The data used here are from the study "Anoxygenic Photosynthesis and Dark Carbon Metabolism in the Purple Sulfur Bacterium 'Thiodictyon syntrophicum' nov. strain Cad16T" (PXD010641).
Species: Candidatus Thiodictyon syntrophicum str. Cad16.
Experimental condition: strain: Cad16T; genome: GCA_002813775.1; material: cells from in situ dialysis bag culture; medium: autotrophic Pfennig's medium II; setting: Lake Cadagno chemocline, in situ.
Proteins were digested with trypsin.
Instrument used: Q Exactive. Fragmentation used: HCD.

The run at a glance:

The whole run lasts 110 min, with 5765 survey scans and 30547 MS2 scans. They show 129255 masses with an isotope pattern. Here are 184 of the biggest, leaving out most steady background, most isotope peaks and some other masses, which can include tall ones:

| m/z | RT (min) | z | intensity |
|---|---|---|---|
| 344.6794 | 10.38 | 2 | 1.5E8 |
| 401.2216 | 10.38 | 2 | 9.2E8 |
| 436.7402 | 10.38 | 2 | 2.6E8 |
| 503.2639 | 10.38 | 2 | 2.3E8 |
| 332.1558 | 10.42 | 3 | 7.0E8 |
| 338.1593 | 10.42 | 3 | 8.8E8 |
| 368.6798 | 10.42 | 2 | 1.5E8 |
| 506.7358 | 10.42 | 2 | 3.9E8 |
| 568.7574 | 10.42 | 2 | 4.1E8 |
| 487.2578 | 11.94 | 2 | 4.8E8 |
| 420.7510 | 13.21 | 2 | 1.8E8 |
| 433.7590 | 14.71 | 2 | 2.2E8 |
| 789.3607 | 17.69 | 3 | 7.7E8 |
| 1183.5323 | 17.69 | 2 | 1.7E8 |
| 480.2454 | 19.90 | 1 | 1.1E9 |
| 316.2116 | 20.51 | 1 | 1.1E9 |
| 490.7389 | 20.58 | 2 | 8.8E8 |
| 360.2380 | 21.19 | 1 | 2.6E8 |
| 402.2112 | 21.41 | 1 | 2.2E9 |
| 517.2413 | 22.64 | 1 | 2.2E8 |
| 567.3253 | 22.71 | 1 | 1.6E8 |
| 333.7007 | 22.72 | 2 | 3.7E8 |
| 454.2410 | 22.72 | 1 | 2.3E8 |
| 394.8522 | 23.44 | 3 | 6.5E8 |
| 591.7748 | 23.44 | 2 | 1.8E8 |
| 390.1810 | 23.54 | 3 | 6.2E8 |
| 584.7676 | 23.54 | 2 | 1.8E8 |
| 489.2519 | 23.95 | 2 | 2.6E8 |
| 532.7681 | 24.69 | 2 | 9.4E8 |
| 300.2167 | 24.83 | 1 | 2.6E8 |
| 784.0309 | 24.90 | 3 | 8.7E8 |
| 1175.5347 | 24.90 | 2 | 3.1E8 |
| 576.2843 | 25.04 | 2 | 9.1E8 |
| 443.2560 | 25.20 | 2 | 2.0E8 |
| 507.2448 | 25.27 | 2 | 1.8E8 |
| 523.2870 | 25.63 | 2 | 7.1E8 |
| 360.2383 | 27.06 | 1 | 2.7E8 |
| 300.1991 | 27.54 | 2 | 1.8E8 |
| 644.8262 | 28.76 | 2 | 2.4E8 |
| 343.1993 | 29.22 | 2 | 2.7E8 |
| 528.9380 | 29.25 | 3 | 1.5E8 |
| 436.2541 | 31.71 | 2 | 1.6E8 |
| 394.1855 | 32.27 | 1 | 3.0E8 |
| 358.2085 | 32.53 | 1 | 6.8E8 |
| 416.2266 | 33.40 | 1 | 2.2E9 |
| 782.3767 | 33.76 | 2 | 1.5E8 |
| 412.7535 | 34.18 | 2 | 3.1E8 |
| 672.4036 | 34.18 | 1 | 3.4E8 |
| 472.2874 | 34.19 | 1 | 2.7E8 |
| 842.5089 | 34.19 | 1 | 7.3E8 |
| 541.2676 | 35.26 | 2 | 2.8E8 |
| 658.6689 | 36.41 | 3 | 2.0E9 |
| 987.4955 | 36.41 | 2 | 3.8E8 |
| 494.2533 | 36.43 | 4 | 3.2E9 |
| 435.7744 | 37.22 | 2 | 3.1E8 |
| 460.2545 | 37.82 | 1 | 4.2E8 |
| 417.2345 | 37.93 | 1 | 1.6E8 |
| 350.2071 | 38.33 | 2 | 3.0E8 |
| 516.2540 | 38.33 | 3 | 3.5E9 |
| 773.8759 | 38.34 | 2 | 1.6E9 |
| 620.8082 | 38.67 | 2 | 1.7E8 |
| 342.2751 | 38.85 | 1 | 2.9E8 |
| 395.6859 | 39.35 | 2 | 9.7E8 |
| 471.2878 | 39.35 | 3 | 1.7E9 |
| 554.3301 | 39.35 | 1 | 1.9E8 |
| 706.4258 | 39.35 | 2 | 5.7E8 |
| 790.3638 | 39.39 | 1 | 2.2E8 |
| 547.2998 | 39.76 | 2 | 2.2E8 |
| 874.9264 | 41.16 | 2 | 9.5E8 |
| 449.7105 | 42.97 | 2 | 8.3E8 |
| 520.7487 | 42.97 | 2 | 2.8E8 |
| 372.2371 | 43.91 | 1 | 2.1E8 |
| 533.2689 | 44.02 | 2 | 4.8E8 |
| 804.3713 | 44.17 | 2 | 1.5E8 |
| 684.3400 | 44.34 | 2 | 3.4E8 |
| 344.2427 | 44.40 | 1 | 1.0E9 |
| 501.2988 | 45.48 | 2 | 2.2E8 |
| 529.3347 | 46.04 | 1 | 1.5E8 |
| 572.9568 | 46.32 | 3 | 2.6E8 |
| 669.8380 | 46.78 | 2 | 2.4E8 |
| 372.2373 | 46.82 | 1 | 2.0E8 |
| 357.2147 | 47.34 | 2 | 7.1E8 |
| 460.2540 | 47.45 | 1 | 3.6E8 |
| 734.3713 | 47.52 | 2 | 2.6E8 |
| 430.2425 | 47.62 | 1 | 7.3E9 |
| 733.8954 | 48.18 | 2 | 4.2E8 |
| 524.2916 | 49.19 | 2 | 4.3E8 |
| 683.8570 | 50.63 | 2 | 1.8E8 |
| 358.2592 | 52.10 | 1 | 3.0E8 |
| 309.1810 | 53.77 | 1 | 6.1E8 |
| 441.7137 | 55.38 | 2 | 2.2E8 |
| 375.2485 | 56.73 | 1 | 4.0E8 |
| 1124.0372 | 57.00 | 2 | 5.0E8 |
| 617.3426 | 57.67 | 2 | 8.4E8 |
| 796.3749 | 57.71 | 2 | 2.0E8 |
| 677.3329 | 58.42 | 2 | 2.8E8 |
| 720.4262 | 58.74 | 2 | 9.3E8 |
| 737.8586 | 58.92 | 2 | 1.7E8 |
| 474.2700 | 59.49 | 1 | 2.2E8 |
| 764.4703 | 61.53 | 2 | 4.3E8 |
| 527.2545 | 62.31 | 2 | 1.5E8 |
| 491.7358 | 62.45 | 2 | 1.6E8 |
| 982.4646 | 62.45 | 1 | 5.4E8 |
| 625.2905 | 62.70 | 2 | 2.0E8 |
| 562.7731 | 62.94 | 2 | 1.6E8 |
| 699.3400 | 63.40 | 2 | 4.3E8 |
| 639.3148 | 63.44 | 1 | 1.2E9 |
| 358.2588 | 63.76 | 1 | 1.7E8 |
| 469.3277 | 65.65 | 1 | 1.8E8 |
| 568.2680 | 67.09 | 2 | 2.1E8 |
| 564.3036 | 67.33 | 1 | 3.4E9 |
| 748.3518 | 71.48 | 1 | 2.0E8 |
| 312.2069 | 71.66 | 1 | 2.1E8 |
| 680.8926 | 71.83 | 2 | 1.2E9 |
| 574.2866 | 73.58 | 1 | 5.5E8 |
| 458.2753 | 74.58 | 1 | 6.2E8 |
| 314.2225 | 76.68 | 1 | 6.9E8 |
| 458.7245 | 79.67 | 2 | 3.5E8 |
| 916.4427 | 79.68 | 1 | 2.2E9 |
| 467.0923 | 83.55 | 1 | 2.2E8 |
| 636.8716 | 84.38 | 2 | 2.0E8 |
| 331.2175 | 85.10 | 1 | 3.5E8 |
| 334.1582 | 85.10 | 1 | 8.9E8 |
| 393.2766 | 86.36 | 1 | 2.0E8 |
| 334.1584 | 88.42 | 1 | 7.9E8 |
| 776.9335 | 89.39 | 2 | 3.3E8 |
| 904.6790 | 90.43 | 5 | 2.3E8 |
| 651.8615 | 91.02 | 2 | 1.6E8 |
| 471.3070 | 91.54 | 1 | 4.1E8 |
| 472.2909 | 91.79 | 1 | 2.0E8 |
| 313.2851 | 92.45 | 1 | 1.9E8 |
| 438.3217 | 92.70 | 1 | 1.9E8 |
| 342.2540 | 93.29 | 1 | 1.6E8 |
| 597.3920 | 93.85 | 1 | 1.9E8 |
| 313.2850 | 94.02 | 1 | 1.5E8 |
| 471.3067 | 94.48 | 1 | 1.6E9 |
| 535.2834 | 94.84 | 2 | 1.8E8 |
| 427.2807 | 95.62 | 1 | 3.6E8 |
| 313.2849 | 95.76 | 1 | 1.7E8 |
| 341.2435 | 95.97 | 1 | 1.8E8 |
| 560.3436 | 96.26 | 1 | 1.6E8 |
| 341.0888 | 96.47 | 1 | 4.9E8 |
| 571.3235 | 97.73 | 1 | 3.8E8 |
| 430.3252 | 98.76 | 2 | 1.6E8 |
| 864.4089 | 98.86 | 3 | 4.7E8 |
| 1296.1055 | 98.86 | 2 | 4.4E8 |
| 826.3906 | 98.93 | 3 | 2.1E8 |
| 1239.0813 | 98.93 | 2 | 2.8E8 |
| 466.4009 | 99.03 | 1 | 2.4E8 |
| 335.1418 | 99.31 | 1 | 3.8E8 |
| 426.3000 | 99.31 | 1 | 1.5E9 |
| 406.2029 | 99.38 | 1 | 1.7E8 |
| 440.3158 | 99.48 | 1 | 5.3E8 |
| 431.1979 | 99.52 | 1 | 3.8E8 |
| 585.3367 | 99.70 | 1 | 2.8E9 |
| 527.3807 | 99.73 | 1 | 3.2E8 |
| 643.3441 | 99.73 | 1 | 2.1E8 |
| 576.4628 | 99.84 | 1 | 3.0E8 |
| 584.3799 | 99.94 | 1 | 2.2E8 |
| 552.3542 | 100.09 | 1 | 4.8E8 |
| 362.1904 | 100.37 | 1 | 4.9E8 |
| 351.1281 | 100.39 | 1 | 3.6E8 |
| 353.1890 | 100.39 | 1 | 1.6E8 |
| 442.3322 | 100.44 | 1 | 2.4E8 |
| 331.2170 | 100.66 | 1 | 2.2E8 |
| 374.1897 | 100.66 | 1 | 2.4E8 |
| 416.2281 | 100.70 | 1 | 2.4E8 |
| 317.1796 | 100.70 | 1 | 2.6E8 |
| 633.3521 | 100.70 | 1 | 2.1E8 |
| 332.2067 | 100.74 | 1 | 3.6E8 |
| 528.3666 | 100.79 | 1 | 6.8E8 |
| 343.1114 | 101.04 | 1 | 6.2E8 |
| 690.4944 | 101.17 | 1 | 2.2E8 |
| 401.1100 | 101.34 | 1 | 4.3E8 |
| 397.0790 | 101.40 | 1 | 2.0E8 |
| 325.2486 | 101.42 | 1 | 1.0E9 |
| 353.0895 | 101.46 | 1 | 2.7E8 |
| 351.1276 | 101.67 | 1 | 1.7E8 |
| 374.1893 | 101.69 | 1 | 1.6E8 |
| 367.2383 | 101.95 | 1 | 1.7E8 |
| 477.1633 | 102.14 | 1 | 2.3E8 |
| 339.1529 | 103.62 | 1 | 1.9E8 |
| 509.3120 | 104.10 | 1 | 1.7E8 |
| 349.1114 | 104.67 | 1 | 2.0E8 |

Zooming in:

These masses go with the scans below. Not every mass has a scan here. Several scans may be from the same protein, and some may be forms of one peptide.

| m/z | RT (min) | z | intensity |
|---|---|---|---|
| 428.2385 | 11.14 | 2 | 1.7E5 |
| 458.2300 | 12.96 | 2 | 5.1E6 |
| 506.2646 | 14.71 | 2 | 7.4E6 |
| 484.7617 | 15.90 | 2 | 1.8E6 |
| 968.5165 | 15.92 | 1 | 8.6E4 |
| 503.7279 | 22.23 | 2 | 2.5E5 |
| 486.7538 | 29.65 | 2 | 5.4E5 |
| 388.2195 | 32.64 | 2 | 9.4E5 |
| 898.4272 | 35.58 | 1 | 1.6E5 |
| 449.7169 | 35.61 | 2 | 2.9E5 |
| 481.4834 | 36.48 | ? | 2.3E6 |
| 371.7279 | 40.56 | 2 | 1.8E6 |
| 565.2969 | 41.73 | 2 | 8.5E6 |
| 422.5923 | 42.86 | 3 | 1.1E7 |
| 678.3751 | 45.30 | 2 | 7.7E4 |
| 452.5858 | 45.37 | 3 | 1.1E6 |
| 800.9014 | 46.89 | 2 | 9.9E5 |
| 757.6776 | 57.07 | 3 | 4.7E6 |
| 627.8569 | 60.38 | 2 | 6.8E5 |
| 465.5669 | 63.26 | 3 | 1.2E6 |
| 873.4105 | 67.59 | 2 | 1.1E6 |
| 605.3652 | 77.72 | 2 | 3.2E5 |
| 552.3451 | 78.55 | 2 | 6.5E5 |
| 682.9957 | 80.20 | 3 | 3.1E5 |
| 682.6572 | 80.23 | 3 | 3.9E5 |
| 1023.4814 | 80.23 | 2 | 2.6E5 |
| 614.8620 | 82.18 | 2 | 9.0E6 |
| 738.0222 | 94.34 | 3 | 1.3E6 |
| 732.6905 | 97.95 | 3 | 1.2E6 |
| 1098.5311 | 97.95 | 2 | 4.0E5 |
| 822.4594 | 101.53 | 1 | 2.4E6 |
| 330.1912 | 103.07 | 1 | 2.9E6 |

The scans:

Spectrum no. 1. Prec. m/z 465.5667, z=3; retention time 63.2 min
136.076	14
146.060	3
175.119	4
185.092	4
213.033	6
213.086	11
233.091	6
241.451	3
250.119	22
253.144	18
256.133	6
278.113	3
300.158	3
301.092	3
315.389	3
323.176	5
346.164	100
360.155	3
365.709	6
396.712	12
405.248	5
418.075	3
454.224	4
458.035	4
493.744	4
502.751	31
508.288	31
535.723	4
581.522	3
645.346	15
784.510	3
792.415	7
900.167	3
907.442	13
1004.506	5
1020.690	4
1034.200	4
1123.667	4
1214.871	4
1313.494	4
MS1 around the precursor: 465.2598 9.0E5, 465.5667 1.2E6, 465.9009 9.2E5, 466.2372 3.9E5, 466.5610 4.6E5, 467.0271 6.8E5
Peak labels: y1 +R = 175.119; y4 +GYL = 508.288; y5 +H = 645.346; y5(2+) = 323.176; y6 +F = 792.415; y6(2+) = 396.712; y7 +D = 907.442; y7(2+) = 454.224; y8(2+) +P = 502.751; b2 +NY = 278.113; y8-H2O(2+) = 493.744; a2 = 250.119; PD-CO internal = 185.092; PD internal = 213.086; PDF internal = 360.155; Imm-Y = 136.076
Ranking:
1. NYLPDFHGYLR	very strong, 99%

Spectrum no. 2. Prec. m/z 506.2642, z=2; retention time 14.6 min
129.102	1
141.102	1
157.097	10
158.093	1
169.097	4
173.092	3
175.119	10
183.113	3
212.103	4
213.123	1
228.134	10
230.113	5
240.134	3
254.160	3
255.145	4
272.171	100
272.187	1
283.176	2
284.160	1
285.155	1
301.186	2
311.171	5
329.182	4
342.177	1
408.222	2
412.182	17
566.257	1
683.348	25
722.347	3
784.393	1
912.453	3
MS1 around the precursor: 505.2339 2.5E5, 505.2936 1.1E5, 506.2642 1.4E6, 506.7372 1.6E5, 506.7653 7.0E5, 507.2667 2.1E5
Peak labels: y1 +R = 175.119; y2 +P = 272.171; y7 = 683.348; y7(2+) = 342.177; y8 +T = 784.393; y10 +GA = 912.453; b2 +VG = 157.097; b3 +A = 228.134; b4 +T = 329.182; y1-NH3 = 158.093; y2-H2O = 254.160; y2-NH3 = 255.145; b4-H2O = 311.171; b5-H2O = 408.222; b9-H2O = 722.347; a2 = 129.102; a4 = 301.186; PA-CO internal = 141.102; PA internal = 169.097; AT internal = 173.092; GAT-H2O internal = 212.103; GAT internal = 230.113; PAA internal = 240.134; PAAGD internal = 412.182
Ranking:
1. VGATPAAGDPR	very strong, 99%

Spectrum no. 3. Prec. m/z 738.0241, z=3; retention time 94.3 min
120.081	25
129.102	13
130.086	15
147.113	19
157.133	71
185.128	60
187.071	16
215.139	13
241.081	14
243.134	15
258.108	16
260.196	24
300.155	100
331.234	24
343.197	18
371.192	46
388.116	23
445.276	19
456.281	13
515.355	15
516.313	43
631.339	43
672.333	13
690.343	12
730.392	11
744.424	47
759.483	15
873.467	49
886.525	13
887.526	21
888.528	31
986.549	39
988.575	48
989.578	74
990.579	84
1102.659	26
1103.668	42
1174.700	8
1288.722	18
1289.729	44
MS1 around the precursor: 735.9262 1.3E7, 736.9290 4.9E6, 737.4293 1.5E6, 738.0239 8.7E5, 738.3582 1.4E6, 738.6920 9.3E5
Peak labels: y1 +K = 147.113; y2 +L = 260.196; y4 +GQ = 445.276; y5 +A = 516.313; y6 +D = 631.339; y7 +L = 744.424; y8 +E = 873.467; y9 +L = 986.549; b2 +QE = 258.108; b6 = 690.343; y1-H2O = 129.102; y1-NH3 = 130.086; b2-NH3 = 241.081; b6-H2O = 672.333; LDA internal = 300.155; Imm-F = 120.081
Ranking:
1. QEFLTAMEEM[Oxidation]LELDAGQLK	weak, 60%
2. QEFLTAM[Oxidation]EEMLELDAGQLK	weak, 40%

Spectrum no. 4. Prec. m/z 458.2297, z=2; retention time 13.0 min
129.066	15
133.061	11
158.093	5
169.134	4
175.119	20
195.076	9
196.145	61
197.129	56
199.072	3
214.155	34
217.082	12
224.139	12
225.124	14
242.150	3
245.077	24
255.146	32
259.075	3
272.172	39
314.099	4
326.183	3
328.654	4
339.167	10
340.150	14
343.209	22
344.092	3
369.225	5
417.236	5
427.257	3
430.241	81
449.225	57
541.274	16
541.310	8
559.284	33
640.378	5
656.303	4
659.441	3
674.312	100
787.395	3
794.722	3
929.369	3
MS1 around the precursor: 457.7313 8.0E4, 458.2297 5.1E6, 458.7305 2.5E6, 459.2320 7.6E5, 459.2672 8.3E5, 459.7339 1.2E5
Peak labels: y1 +R = 175.119; y2 +P = 272.172; y3 +A = 343.209; y4 +S = 430.241; y5 +E = 559.284; y6 +D = 674.312; y7 +I = 787.395; b2 +QI = 242.150; y1-NH3 = 158.093; y2-NH3 = 255.146; y3-NH3 = 326.183; y5-H2O = 541.274; y6-H2O = 656.303; y6-H2O(2+) = 328.654; b2-H2O = 224.139; b2-NH3 = 225.124; b3-H2O = 339.167; b3-NH3 = 340.150; a2 = 214.155; parent-H2O(2+) = 449.225; ES-H2O internal = 199.072; ES internal = 217.082; DE internal = 245.077
Ranking:
1. QIDESAPR	very strong, 99%

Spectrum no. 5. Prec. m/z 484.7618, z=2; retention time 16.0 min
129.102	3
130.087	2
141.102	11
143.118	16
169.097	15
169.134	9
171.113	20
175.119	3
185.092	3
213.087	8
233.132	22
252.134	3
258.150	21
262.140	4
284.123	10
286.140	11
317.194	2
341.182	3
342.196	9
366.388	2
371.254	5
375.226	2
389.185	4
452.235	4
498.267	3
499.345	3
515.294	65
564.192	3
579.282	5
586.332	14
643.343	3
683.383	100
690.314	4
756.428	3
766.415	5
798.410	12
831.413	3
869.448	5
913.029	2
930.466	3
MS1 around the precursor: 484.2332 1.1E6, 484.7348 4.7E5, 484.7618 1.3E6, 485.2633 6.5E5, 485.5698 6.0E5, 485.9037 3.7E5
Peak labels: y1 +R = 175.119; y3 +AA = 317.194; y5 +PT = 515.294; y5(2+) = 258.150; y6 +A = 586.332; y7 +P = 683.383; y7(2+) = 342.196; y8 +D = 798.410; y9 +A = 869.448; b2 +VA = 171.113; b3 +D = 286.140; y5-NH3 = 498.267; a2 = 143.118; PA-CO internal = 141.102; PA internal = 169.097; DP-CO internal = 185.092; DP internal = 213.087; ADP internal = 284.123; APTA internal = 341.182
Ranking:
1. VADPAPTAAR	very strong, 99%

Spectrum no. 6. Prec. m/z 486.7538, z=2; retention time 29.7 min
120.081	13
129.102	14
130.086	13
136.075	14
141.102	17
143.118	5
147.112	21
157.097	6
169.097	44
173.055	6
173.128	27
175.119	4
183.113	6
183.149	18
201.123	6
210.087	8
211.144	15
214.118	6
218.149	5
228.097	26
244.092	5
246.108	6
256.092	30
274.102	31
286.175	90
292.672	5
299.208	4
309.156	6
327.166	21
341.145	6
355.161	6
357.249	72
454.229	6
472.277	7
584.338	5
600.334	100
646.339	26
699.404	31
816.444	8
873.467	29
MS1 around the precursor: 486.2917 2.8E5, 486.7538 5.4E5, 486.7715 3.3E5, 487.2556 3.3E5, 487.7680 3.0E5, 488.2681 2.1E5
Peak labels: y1 +K = 147.112; y3 +PI = 357.249; y4 +D = 472.277; y6 +GA = 600.334; y7 +V = 699.404; b2 +DG = 173.055; b3 +T = 274.102; y1-H2O = 129.102; y1-NH3 = 130.086; b3-H2O = 256.092; b4-H2O = 355.161; a3 = 246.108; VG internal = 157.097; TV-CO internal = 173.128; TV-H2O internal = 183.113; PI-CO internal = 183.149; TV internal = 201.123; PI internal = 211.144; GAD internal = 244.092; GADP internal = 341.145
Ranking:
1. DGTVGADPIK	very strong, 99%

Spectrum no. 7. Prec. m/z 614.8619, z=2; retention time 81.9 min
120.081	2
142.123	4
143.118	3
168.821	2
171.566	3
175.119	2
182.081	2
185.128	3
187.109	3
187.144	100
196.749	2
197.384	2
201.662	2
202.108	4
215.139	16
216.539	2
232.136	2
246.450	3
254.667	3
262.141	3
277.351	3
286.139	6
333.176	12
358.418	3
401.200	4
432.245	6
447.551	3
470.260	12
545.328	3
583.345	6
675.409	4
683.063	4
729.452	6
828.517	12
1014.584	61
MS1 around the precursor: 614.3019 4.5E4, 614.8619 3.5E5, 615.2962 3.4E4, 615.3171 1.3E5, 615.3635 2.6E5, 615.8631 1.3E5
Peak labels: y2 +DK = 262.141; y3 +A = 333.176; y4 +V = 432.245; y5 +L = 545.328; y7 +LA = 729.452; y8 +V = 828.517; y10 +GE = 1014.584; b2 +TI = 215.139; b4 +GE = 401.200; a2 = 187.144; LA internal = 185.128; GEV internal = 286.139
Ranking:
1. TIGEVLALVADK	very strong, 99%

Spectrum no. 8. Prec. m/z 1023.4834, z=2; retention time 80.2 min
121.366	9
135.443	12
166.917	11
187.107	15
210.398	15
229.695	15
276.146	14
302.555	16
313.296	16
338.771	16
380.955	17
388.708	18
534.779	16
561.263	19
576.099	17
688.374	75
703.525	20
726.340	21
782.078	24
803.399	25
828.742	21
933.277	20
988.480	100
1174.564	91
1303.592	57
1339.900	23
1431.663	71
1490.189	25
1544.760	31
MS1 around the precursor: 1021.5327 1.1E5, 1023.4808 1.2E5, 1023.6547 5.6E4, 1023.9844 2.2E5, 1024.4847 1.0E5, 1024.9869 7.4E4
Peak labels: y6 = 688.374; y7 +D = 803.399; y10 +GGA = 988.480; y11 +W = 1174.564; y12 +E = 1303.592; y14 +GA = 1431.663; y15 +L = 1544.760
Ranking:
1. DGSLELGAEWGGADLTNGQR	strong, 90%

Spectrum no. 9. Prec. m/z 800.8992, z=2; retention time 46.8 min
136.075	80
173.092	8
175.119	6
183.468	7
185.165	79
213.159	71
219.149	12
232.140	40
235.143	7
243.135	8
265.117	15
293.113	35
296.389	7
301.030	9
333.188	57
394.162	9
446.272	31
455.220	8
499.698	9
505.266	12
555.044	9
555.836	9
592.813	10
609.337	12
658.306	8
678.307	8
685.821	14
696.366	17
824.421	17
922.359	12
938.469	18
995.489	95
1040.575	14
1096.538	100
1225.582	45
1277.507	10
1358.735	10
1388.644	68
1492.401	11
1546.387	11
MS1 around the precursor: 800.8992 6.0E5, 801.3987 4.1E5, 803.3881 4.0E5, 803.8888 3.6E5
Peak labels: y1 +R = 175.119; y2 +G = 232.140; y3 +T = 333.188; y4 +I = 446.272; y5 +Y = 609.337; y6 +S = 696.366; y7 +Q = 824.421; y8 +N = 938.469; y9 +G = 995.489; y10 +T = 1096.538; y11 +E = 1225.582; y12 +Y = 1388.644; b2 +LV = 213.159; b4 +YE = 505.266; y12-H2O(2+) = 685.821; a2 = 185.165; YE-CO internal = 265.117; YE internal = 293.113; YET internal = 394.162; Imm-Y = 136.075
Ranking:
1. LVYETGNQSYITGR	very strong, 99%

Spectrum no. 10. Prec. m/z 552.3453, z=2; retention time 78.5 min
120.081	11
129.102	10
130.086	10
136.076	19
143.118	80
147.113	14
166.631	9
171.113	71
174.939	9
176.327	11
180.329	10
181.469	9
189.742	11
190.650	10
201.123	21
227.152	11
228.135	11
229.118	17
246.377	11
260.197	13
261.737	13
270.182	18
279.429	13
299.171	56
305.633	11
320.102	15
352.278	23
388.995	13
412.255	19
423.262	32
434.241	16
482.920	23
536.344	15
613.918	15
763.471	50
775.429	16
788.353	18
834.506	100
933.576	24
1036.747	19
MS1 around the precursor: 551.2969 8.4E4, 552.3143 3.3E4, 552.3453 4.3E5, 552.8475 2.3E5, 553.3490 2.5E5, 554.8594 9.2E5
Peak labels: y1 +K = 147.113; y2 +L = 260.197; y3 +Y = 423.262; y4 +L = 536.344; y6 +NL = 763.471; y7 +A = 834.506; y8 +V = 933.576; b2 +GL = 171.113; b3 +V = 270.182; y1-H2O = 129.102; y1-NH3 = 130.086; a2 = 143.118; NL internal = 228.135; ANL internal = 299.171; ANLL internal = 412.255; Imm-Y = 136.076
Ranking:
1. GLVANLLYLK	very strong, 99%

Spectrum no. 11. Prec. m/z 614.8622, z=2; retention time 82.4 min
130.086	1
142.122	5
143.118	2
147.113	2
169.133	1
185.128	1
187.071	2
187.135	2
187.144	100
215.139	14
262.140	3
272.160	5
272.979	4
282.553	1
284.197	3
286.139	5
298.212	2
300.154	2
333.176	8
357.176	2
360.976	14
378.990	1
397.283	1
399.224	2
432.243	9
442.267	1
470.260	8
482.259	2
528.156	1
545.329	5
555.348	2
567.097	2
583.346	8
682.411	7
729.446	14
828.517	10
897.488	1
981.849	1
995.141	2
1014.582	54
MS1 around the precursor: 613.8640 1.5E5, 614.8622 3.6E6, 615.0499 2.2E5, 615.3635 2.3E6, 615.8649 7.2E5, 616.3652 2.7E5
Same precursor as scan 7. The peaks in common include that scan's b2, y2, y3, y4, y5, y7, y8 and y10.
Peak labels: y1 +K = 147.113; y2 +D = 262.140; y3 +A = 333.176; y4 +V = 432.243; y5 +L = 545.329; y7 +LA = 729.446; y8 +V = 828.517; y10 +GE = 1014.582; b2 +TI = 215.139; b3 +G = 272.160; y1-NH3 = 130.086; b5-H2O = 482.259; a2 = 187.144; LA internal = 185.128; GE internal = 187.071; VLA internal = 284.197; GEV internal = 286.139; LAL internal = 298.212; IGE internal = 300.154; VLAL internal = 397.283; IGEV internal = 399.224
Ranking:
1. TIGEVLALVADK	very strong, 99%

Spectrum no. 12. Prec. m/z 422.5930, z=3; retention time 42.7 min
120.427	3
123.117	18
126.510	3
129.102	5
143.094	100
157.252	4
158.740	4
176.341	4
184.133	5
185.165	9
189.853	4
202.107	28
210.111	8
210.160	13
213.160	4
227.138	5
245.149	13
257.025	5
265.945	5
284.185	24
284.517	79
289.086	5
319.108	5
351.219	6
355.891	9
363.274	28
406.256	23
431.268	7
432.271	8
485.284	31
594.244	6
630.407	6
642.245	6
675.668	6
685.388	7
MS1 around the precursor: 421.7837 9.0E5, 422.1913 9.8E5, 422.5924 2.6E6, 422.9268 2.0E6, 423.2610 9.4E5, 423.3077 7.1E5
Peak labels: -
Ranking: not identified

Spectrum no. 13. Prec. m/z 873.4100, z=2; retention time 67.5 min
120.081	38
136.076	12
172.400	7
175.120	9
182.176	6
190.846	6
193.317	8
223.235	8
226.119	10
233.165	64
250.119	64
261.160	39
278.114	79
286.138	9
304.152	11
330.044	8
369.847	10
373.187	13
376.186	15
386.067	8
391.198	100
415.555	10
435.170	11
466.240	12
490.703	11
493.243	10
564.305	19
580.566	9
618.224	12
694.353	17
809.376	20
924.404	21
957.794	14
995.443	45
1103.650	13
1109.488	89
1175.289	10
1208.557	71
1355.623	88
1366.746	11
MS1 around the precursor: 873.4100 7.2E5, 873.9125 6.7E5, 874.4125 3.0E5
Peak labels: y1 +R = 175.120; y3 +YQ = 466.240; y5 +EV = 694.353; y6 +D = 809.376; y7 +D = 924.404; y8 +A = 995.443; y9 +N = 1109.488; y10 +V = 1208.557; y11 +F = 1355.623; b2 +NY = 278.114; b3 +L = 391.198; b3-H2O = 373.187; a2 = 250.119; LF-CO internal = 233.165; LF internal = 261.160; Imm-F = 120.081; Imm-Y = 136.076
Ranking:
1. NYLFVNADDEVYQR	very strong, 99%

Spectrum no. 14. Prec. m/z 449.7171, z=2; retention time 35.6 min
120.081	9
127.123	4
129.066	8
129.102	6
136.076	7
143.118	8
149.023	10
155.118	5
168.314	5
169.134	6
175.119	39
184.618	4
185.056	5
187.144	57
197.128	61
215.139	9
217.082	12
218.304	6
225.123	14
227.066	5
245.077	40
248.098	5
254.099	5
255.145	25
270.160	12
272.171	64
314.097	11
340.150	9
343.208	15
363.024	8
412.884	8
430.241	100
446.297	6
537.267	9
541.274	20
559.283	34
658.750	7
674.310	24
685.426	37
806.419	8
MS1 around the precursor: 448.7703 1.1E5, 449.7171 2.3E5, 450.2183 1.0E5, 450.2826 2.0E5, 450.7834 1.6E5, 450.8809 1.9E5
Relative to scan 4, the neutral mass is about 17.03 Da lighter. Recurring here: scan 4's y1, y2, y3, y4, y5 and y6. Moved by the same mass: that scan's b2 to 225.123.
Peak labels: y1 +R = 175.119; y2 +P = 272.171; y3 +A = 343.208; y4 +S = 430.241; y5 +E = 559.283; y6 +D = 674.310; b2 +[Gln->pyro-Glu]-QI = 225.123; b3 +D = 340.150; y2-NH3 = 255.145; y5-H2O = 541.274; a2 = 197.128; ES internal = 217.082; DE-H2O internal = 227.066; DE internal = 245.077
Ranking:
1. [Gln->pyro-Glu]-QIDESAPR	very strong, 99%

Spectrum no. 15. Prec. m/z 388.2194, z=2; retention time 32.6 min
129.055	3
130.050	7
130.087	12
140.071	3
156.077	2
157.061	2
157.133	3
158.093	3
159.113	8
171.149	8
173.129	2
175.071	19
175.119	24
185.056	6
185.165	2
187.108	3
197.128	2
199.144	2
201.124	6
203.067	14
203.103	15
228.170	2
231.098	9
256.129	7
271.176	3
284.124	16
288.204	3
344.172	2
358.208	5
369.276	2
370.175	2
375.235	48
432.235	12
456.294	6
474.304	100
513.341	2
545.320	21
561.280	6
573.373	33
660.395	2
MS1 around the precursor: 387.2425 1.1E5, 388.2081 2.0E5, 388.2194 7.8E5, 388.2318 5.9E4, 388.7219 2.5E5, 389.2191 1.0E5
Peak labels: y1 +R = 175.119; y2 +L = 288.204; y3 +S = 375.235; y4 +V = 474.304; y5 +V = 573.373; b2 +DS = 203.067; y1-NH3 = 158.093; y2-NH3 = 271.176; y3-NH3 = 358.208; y4-H2O = 456.294; b2-H2O = 185.056; b3-H2O = 284.124; a2 = 175.071; SV-CO internal = 159.113; VV-CO internal = 171.149; SL-CO internal = 173.129; SV internal = 187.108; VV internal = 199.144; SL internal = 201.124
Ranking:
1. DSVVSLR	very strong, 99%

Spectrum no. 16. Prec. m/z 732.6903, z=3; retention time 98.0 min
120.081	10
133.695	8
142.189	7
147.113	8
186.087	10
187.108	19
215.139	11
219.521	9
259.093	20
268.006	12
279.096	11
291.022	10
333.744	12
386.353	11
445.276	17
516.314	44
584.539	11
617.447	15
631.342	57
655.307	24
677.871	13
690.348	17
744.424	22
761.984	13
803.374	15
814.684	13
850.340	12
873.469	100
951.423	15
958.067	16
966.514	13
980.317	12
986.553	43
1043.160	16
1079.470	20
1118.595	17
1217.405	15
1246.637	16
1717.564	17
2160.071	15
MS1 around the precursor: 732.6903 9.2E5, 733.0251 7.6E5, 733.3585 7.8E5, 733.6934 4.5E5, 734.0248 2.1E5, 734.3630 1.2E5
Peak labels: y1 +K = 147.113; y4 +GQL = 445.276; y5 +A = 516.314; y6 +D = 631.342; y7 +L = 744.424; y8 +E = 873.469; y9 +L = 986.553; y11 +EM = 1246.637; b6 = 690.348; b9 +MEE = 1079.470; b7-H2O = 803.374; GQ internal = 186.087; LT internal = 215.139; EE internal = 259.093; Imm-F = 120.081
Ranking:
1. QEFLTAMEEMLELDAGQLK	very strong, 99%

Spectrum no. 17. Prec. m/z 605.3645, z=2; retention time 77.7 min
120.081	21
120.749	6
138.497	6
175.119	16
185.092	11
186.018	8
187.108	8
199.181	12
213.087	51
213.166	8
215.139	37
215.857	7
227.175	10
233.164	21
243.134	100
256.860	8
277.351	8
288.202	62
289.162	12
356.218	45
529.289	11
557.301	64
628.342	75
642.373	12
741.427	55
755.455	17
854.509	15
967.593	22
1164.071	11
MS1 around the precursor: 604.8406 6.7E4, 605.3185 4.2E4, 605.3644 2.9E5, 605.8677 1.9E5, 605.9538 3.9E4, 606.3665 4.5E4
Peak labels: y1 +R = 175.119; y2 +L = 288.202; y5 +PGD = 557.301; y6 +A = 628.342; y7 +I = 741.427; y8 +L = 854.509; y9 +I = 967.593; b2 +LE = 243.134; b3 +I = 356.218; a2 = 215.139; IL-CO internal = 199.181; IL internal = 227.175
Ranking:
1. LEILIAPGDLR	very strong, 99%

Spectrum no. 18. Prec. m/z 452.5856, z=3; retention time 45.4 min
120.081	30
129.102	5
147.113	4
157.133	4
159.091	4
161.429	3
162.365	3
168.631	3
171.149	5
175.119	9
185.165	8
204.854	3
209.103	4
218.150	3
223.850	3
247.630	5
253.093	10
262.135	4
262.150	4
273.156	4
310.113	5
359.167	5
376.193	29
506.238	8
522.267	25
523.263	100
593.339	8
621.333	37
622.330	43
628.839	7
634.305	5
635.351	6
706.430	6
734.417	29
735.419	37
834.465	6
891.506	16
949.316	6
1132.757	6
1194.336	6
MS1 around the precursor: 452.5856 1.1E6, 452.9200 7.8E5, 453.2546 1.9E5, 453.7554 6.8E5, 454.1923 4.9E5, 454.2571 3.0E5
Peak labels: y1 +R = 175.119; y2 +S = 262.150; y3 +N = 376.193; y4 +F = 523.263; y4(2+) = 262.135; y5 +V = 622.330; y6 +L = 735.419; y8 +GV = 891.506; y11(2+) +IDH = 628.839; b5 = 522.267; b6 +V = 621.333; b7 +L = 734.417; y3-NH3 = 359.167; y4-NH3 = 506.238; a2 = 185.165; a6 = 593.339; DH internal = 253.093; DHG internal = 310.113; Imm-F = 120.081
Ranking:
1. VIDHGVLVFNSR	very strong, 99%

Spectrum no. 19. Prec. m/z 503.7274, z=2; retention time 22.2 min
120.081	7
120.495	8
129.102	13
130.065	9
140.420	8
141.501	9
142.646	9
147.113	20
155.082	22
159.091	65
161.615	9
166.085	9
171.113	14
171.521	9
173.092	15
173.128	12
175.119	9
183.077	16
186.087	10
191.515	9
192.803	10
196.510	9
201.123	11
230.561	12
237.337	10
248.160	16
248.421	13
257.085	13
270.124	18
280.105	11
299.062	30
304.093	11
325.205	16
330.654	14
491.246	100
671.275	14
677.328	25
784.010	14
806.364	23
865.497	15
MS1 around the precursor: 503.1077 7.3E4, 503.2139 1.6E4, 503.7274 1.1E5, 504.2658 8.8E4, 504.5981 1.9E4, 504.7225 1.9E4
Peak labels: y1 +K = 147.113; y2 +T = 248.160; y5 +GDA = 491.246; y6 +W = 677.328; y7 +E = 806.364; y1-H2O = 129.102; y6-NH3(2+) = 330.654; b2-H2O = 183.077; a2 = 173.092; Imm-W = 159.091
Ranking:
1. EAEWGDATK	strong, 90%

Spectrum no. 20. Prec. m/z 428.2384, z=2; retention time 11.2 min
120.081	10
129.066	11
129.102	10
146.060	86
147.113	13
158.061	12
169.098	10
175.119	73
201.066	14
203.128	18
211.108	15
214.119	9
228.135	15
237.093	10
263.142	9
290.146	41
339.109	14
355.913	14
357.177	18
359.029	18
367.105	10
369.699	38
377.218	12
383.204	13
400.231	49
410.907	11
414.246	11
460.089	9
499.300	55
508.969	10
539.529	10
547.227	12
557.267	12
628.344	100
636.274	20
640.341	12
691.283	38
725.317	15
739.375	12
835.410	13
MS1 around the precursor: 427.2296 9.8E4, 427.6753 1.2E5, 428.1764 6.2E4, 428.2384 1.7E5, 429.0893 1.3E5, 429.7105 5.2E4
Peak labels: y1 +R = 175.119; y3 +PQ = 400.231; y4 +V = 499.300; y5 +E = 628.344; b2 +VQ = 228.135; b3 +E = 357.177; y3-NH3 = 383.204; y6-NH3 = 739.375; y6-H2O(2+) = 369.699; b2-NH3 = 211.108
Ranking:
1. VQEVPQR	strong, 95%

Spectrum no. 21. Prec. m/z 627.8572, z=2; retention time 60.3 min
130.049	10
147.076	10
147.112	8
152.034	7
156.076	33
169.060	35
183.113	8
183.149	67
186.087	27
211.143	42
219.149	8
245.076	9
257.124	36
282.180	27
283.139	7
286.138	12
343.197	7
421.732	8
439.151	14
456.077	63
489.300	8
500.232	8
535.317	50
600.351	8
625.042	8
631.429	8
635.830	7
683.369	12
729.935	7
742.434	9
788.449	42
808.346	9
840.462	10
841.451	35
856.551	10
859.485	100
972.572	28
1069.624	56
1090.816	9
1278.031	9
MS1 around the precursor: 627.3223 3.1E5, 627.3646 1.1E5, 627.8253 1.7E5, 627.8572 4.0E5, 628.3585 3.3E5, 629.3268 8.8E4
Peak labels: y1 +K = 147.112; y5 = 489.300; y8 +GEL = 788.449; y9 +A = 859.485; y10 +L = 972.572; y11 +P = 1069.624; y11(2+) = 535.317; b2 +GQ = 186.087; b3 +P = 283.139; y9-NH3(2+) = 421.732; b2-NH3 = 169.060; PL-CO internal = 183.149; PL internal = 211.143; PLA internal = 282.180; LSAA internal = 343.197
Ranking:
1. GQPLAGELSAALK	very strong, 99%

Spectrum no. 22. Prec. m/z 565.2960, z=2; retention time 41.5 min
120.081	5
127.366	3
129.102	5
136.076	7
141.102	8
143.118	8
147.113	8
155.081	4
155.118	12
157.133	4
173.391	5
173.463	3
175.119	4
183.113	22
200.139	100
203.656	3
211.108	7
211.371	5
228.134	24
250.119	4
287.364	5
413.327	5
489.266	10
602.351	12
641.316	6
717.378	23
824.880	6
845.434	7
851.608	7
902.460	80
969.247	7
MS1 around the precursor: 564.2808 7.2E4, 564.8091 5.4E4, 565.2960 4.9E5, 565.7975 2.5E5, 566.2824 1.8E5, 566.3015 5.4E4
Peak labels: y1 +K = 147.113; y5 = 489.266; y6 +L = 602.351; y7 +D = 717.378; y8 +Q = 845.434; y9 +G = 902.460; b2 +NI = 228.134; y1-H2O = 129.102; b2-NH3 = 211.108; a2 = 200.139
Ranking:
1. NIGQDLGDAVK	very strong, 99%

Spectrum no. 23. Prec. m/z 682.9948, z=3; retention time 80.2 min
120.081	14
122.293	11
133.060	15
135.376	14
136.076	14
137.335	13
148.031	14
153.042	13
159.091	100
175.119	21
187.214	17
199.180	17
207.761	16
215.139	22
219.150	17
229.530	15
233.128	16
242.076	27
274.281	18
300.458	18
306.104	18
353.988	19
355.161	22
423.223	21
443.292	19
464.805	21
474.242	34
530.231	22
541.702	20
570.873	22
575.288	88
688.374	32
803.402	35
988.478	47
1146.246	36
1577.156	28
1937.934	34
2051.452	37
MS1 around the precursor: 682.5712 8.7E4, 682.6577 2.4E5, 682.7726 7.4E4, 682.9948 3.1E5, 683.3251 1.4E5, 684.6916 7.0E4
Peak labels: y1 +R = 175.119; y4 +NGQ = 474.242; y5 +T = 575.288; y6 +L = 688.374; y7 +D = 803.402; y10 +GGA = 988.478; b3-H2O = 242.076; b4-H2O = 355.161; LT internal = 215.139; Imm-W = 159.091
Ranking:
1. DGSLELGAEWGGADLTNGQR with an M+1 precursor	strong, 90%

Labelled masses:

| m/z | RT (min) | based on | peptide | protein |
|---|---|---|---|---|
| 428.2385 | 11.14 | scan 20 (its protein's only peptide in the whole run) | VQEVPQR | RND transporter (A0A2K8UH45) (rests on one peptide) |
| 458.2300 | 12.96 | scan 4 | QIDESAPR | tatA |
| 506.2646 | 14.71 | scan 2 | VGATPAAGDPR | tatA |
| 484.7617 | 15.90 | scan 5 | VADPAPTAAR | tatA |
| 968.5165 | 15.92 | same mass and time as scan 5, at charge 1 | VADPAPTAAR | tatA |
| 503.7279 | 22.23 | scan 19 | EAEWGDATK | Hydrolase (A0A2K8UC95) |
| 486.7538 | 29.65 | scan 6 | DGTVGADPIK | Hydrolase (A0A2K8UC95) |
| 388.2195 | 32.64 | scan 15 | DSVVSLR | Maltoporin (A0A2K8U1V7) |
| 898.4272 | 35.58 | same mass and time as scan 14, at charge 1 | [Gln->pyro-Glu]-QIDESAPR | tatA |
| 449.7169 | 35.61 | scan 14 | [Gln->pyro-Glu]-QIDESAPR | tatA |
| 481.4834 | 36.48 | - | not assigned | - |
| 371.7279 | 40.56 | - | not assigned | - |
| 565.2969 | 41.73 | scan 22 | NIGQDLGDAVK | tatA |
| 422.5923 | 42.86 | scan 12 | not assigned | - |
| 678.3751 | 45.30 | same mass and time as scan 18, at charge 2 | VIDHGVLVFNSR | Maltoporin (A0A2K8U1V7) |
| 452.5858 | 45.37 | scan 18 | VIDHGVLVFNSR | Maltoporin (A0A2K8U1V7) |
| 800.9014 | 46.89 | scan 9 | LVYETGNQSYITGR | Hydrolase (A0A2K8UC95) |
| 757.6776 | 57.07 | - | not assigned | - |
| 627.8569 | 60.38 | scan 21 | GQPLAGELSAALK | Hydrolase (A0A2K8UC95) |
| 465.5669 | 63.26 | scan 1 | NYLPDFHGYLR | Maltoporin (A0A2K8U1V7) |
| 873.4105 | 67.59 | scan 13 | NYLFVNADDEVYQR | Maltoporin (A0A2K8U1V7) |
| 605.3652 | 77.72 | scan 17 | LEILIAPGDLR | hflX |
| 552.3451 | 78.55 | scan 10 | GLVANLLYLK | Hydrolase (A0A2K8UC95) |
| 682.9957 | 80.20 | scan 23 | DGSLELGAEWGGADLTNGQR with an M+1 precursor | Maltoporin (A0A2K8U1V7) |
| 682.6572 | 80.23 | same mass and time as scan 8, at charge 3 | DGSLELGAEWGGADLTNGQR | Maltoporin (A0A2K8U1V7) |
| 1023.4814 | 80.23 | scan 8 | DGSLELGAEWGGADLTNGQR | Maltoporin (A0A2K8U1V7) |
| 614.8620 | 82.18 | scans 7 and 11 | TIGEVLALVADK | Carrier domain-containing protein (A0A2K8UD89) |
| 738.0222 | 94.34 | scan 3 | QEFLTAMEEM[Oxidation]LELDAGQLK (site uncertain) | Carrier domain-containing protein (A0A2K8UD89) |
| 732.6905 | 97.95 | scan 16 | QEFLTAMEEMLELDAGQLK | Carrier domain-containing protein (A0A2K8UD89) |
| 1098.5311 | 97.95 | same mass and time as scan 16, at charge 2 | QEFLTAMEEMLELDAGQLK | Carrier domain-containing protein (A0A2K8UD89) |
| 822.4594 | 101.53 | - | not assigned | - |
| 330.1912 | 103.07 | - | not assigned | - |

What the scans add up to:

- Scans 1, 8, 13, 15, 18 and 23: 5 peptides of Maltoporin (THSYN_00305, A0A2K8U1V7, Candidatus Thiodictyon). These scans cover residues 27-37, 131-137, 241-274 and 332-343 of its 482 residues.
- Scans 2, 4, 5, 14 and 22: 4 peptides of Sec-independent protein translocase protein TatA (tatA, A0A2K8UGL3, Candidatus Thiodictyon). These scans cover residues 29-39, 56-63, 65-74 and 77-87 of its 93 residues.
- Scans 3, 7, 11 and 16: 2 peptides of Carrier domain-containing protein (THSYN_22965, A0A2K8UD89, Candidatus Thiodictyon). These scans cover residues 4-22 and 62-73 of its 75 residues.
- Scans 6, 9, 10, 19 and 21: 5 peptides of Hydrolase (THSYN_20705, A0A2K8UC95, Candidatus Thiodictyon). These scans cover residues 36-49, 72-81, 106-124 and 334-346 of its 357 residues.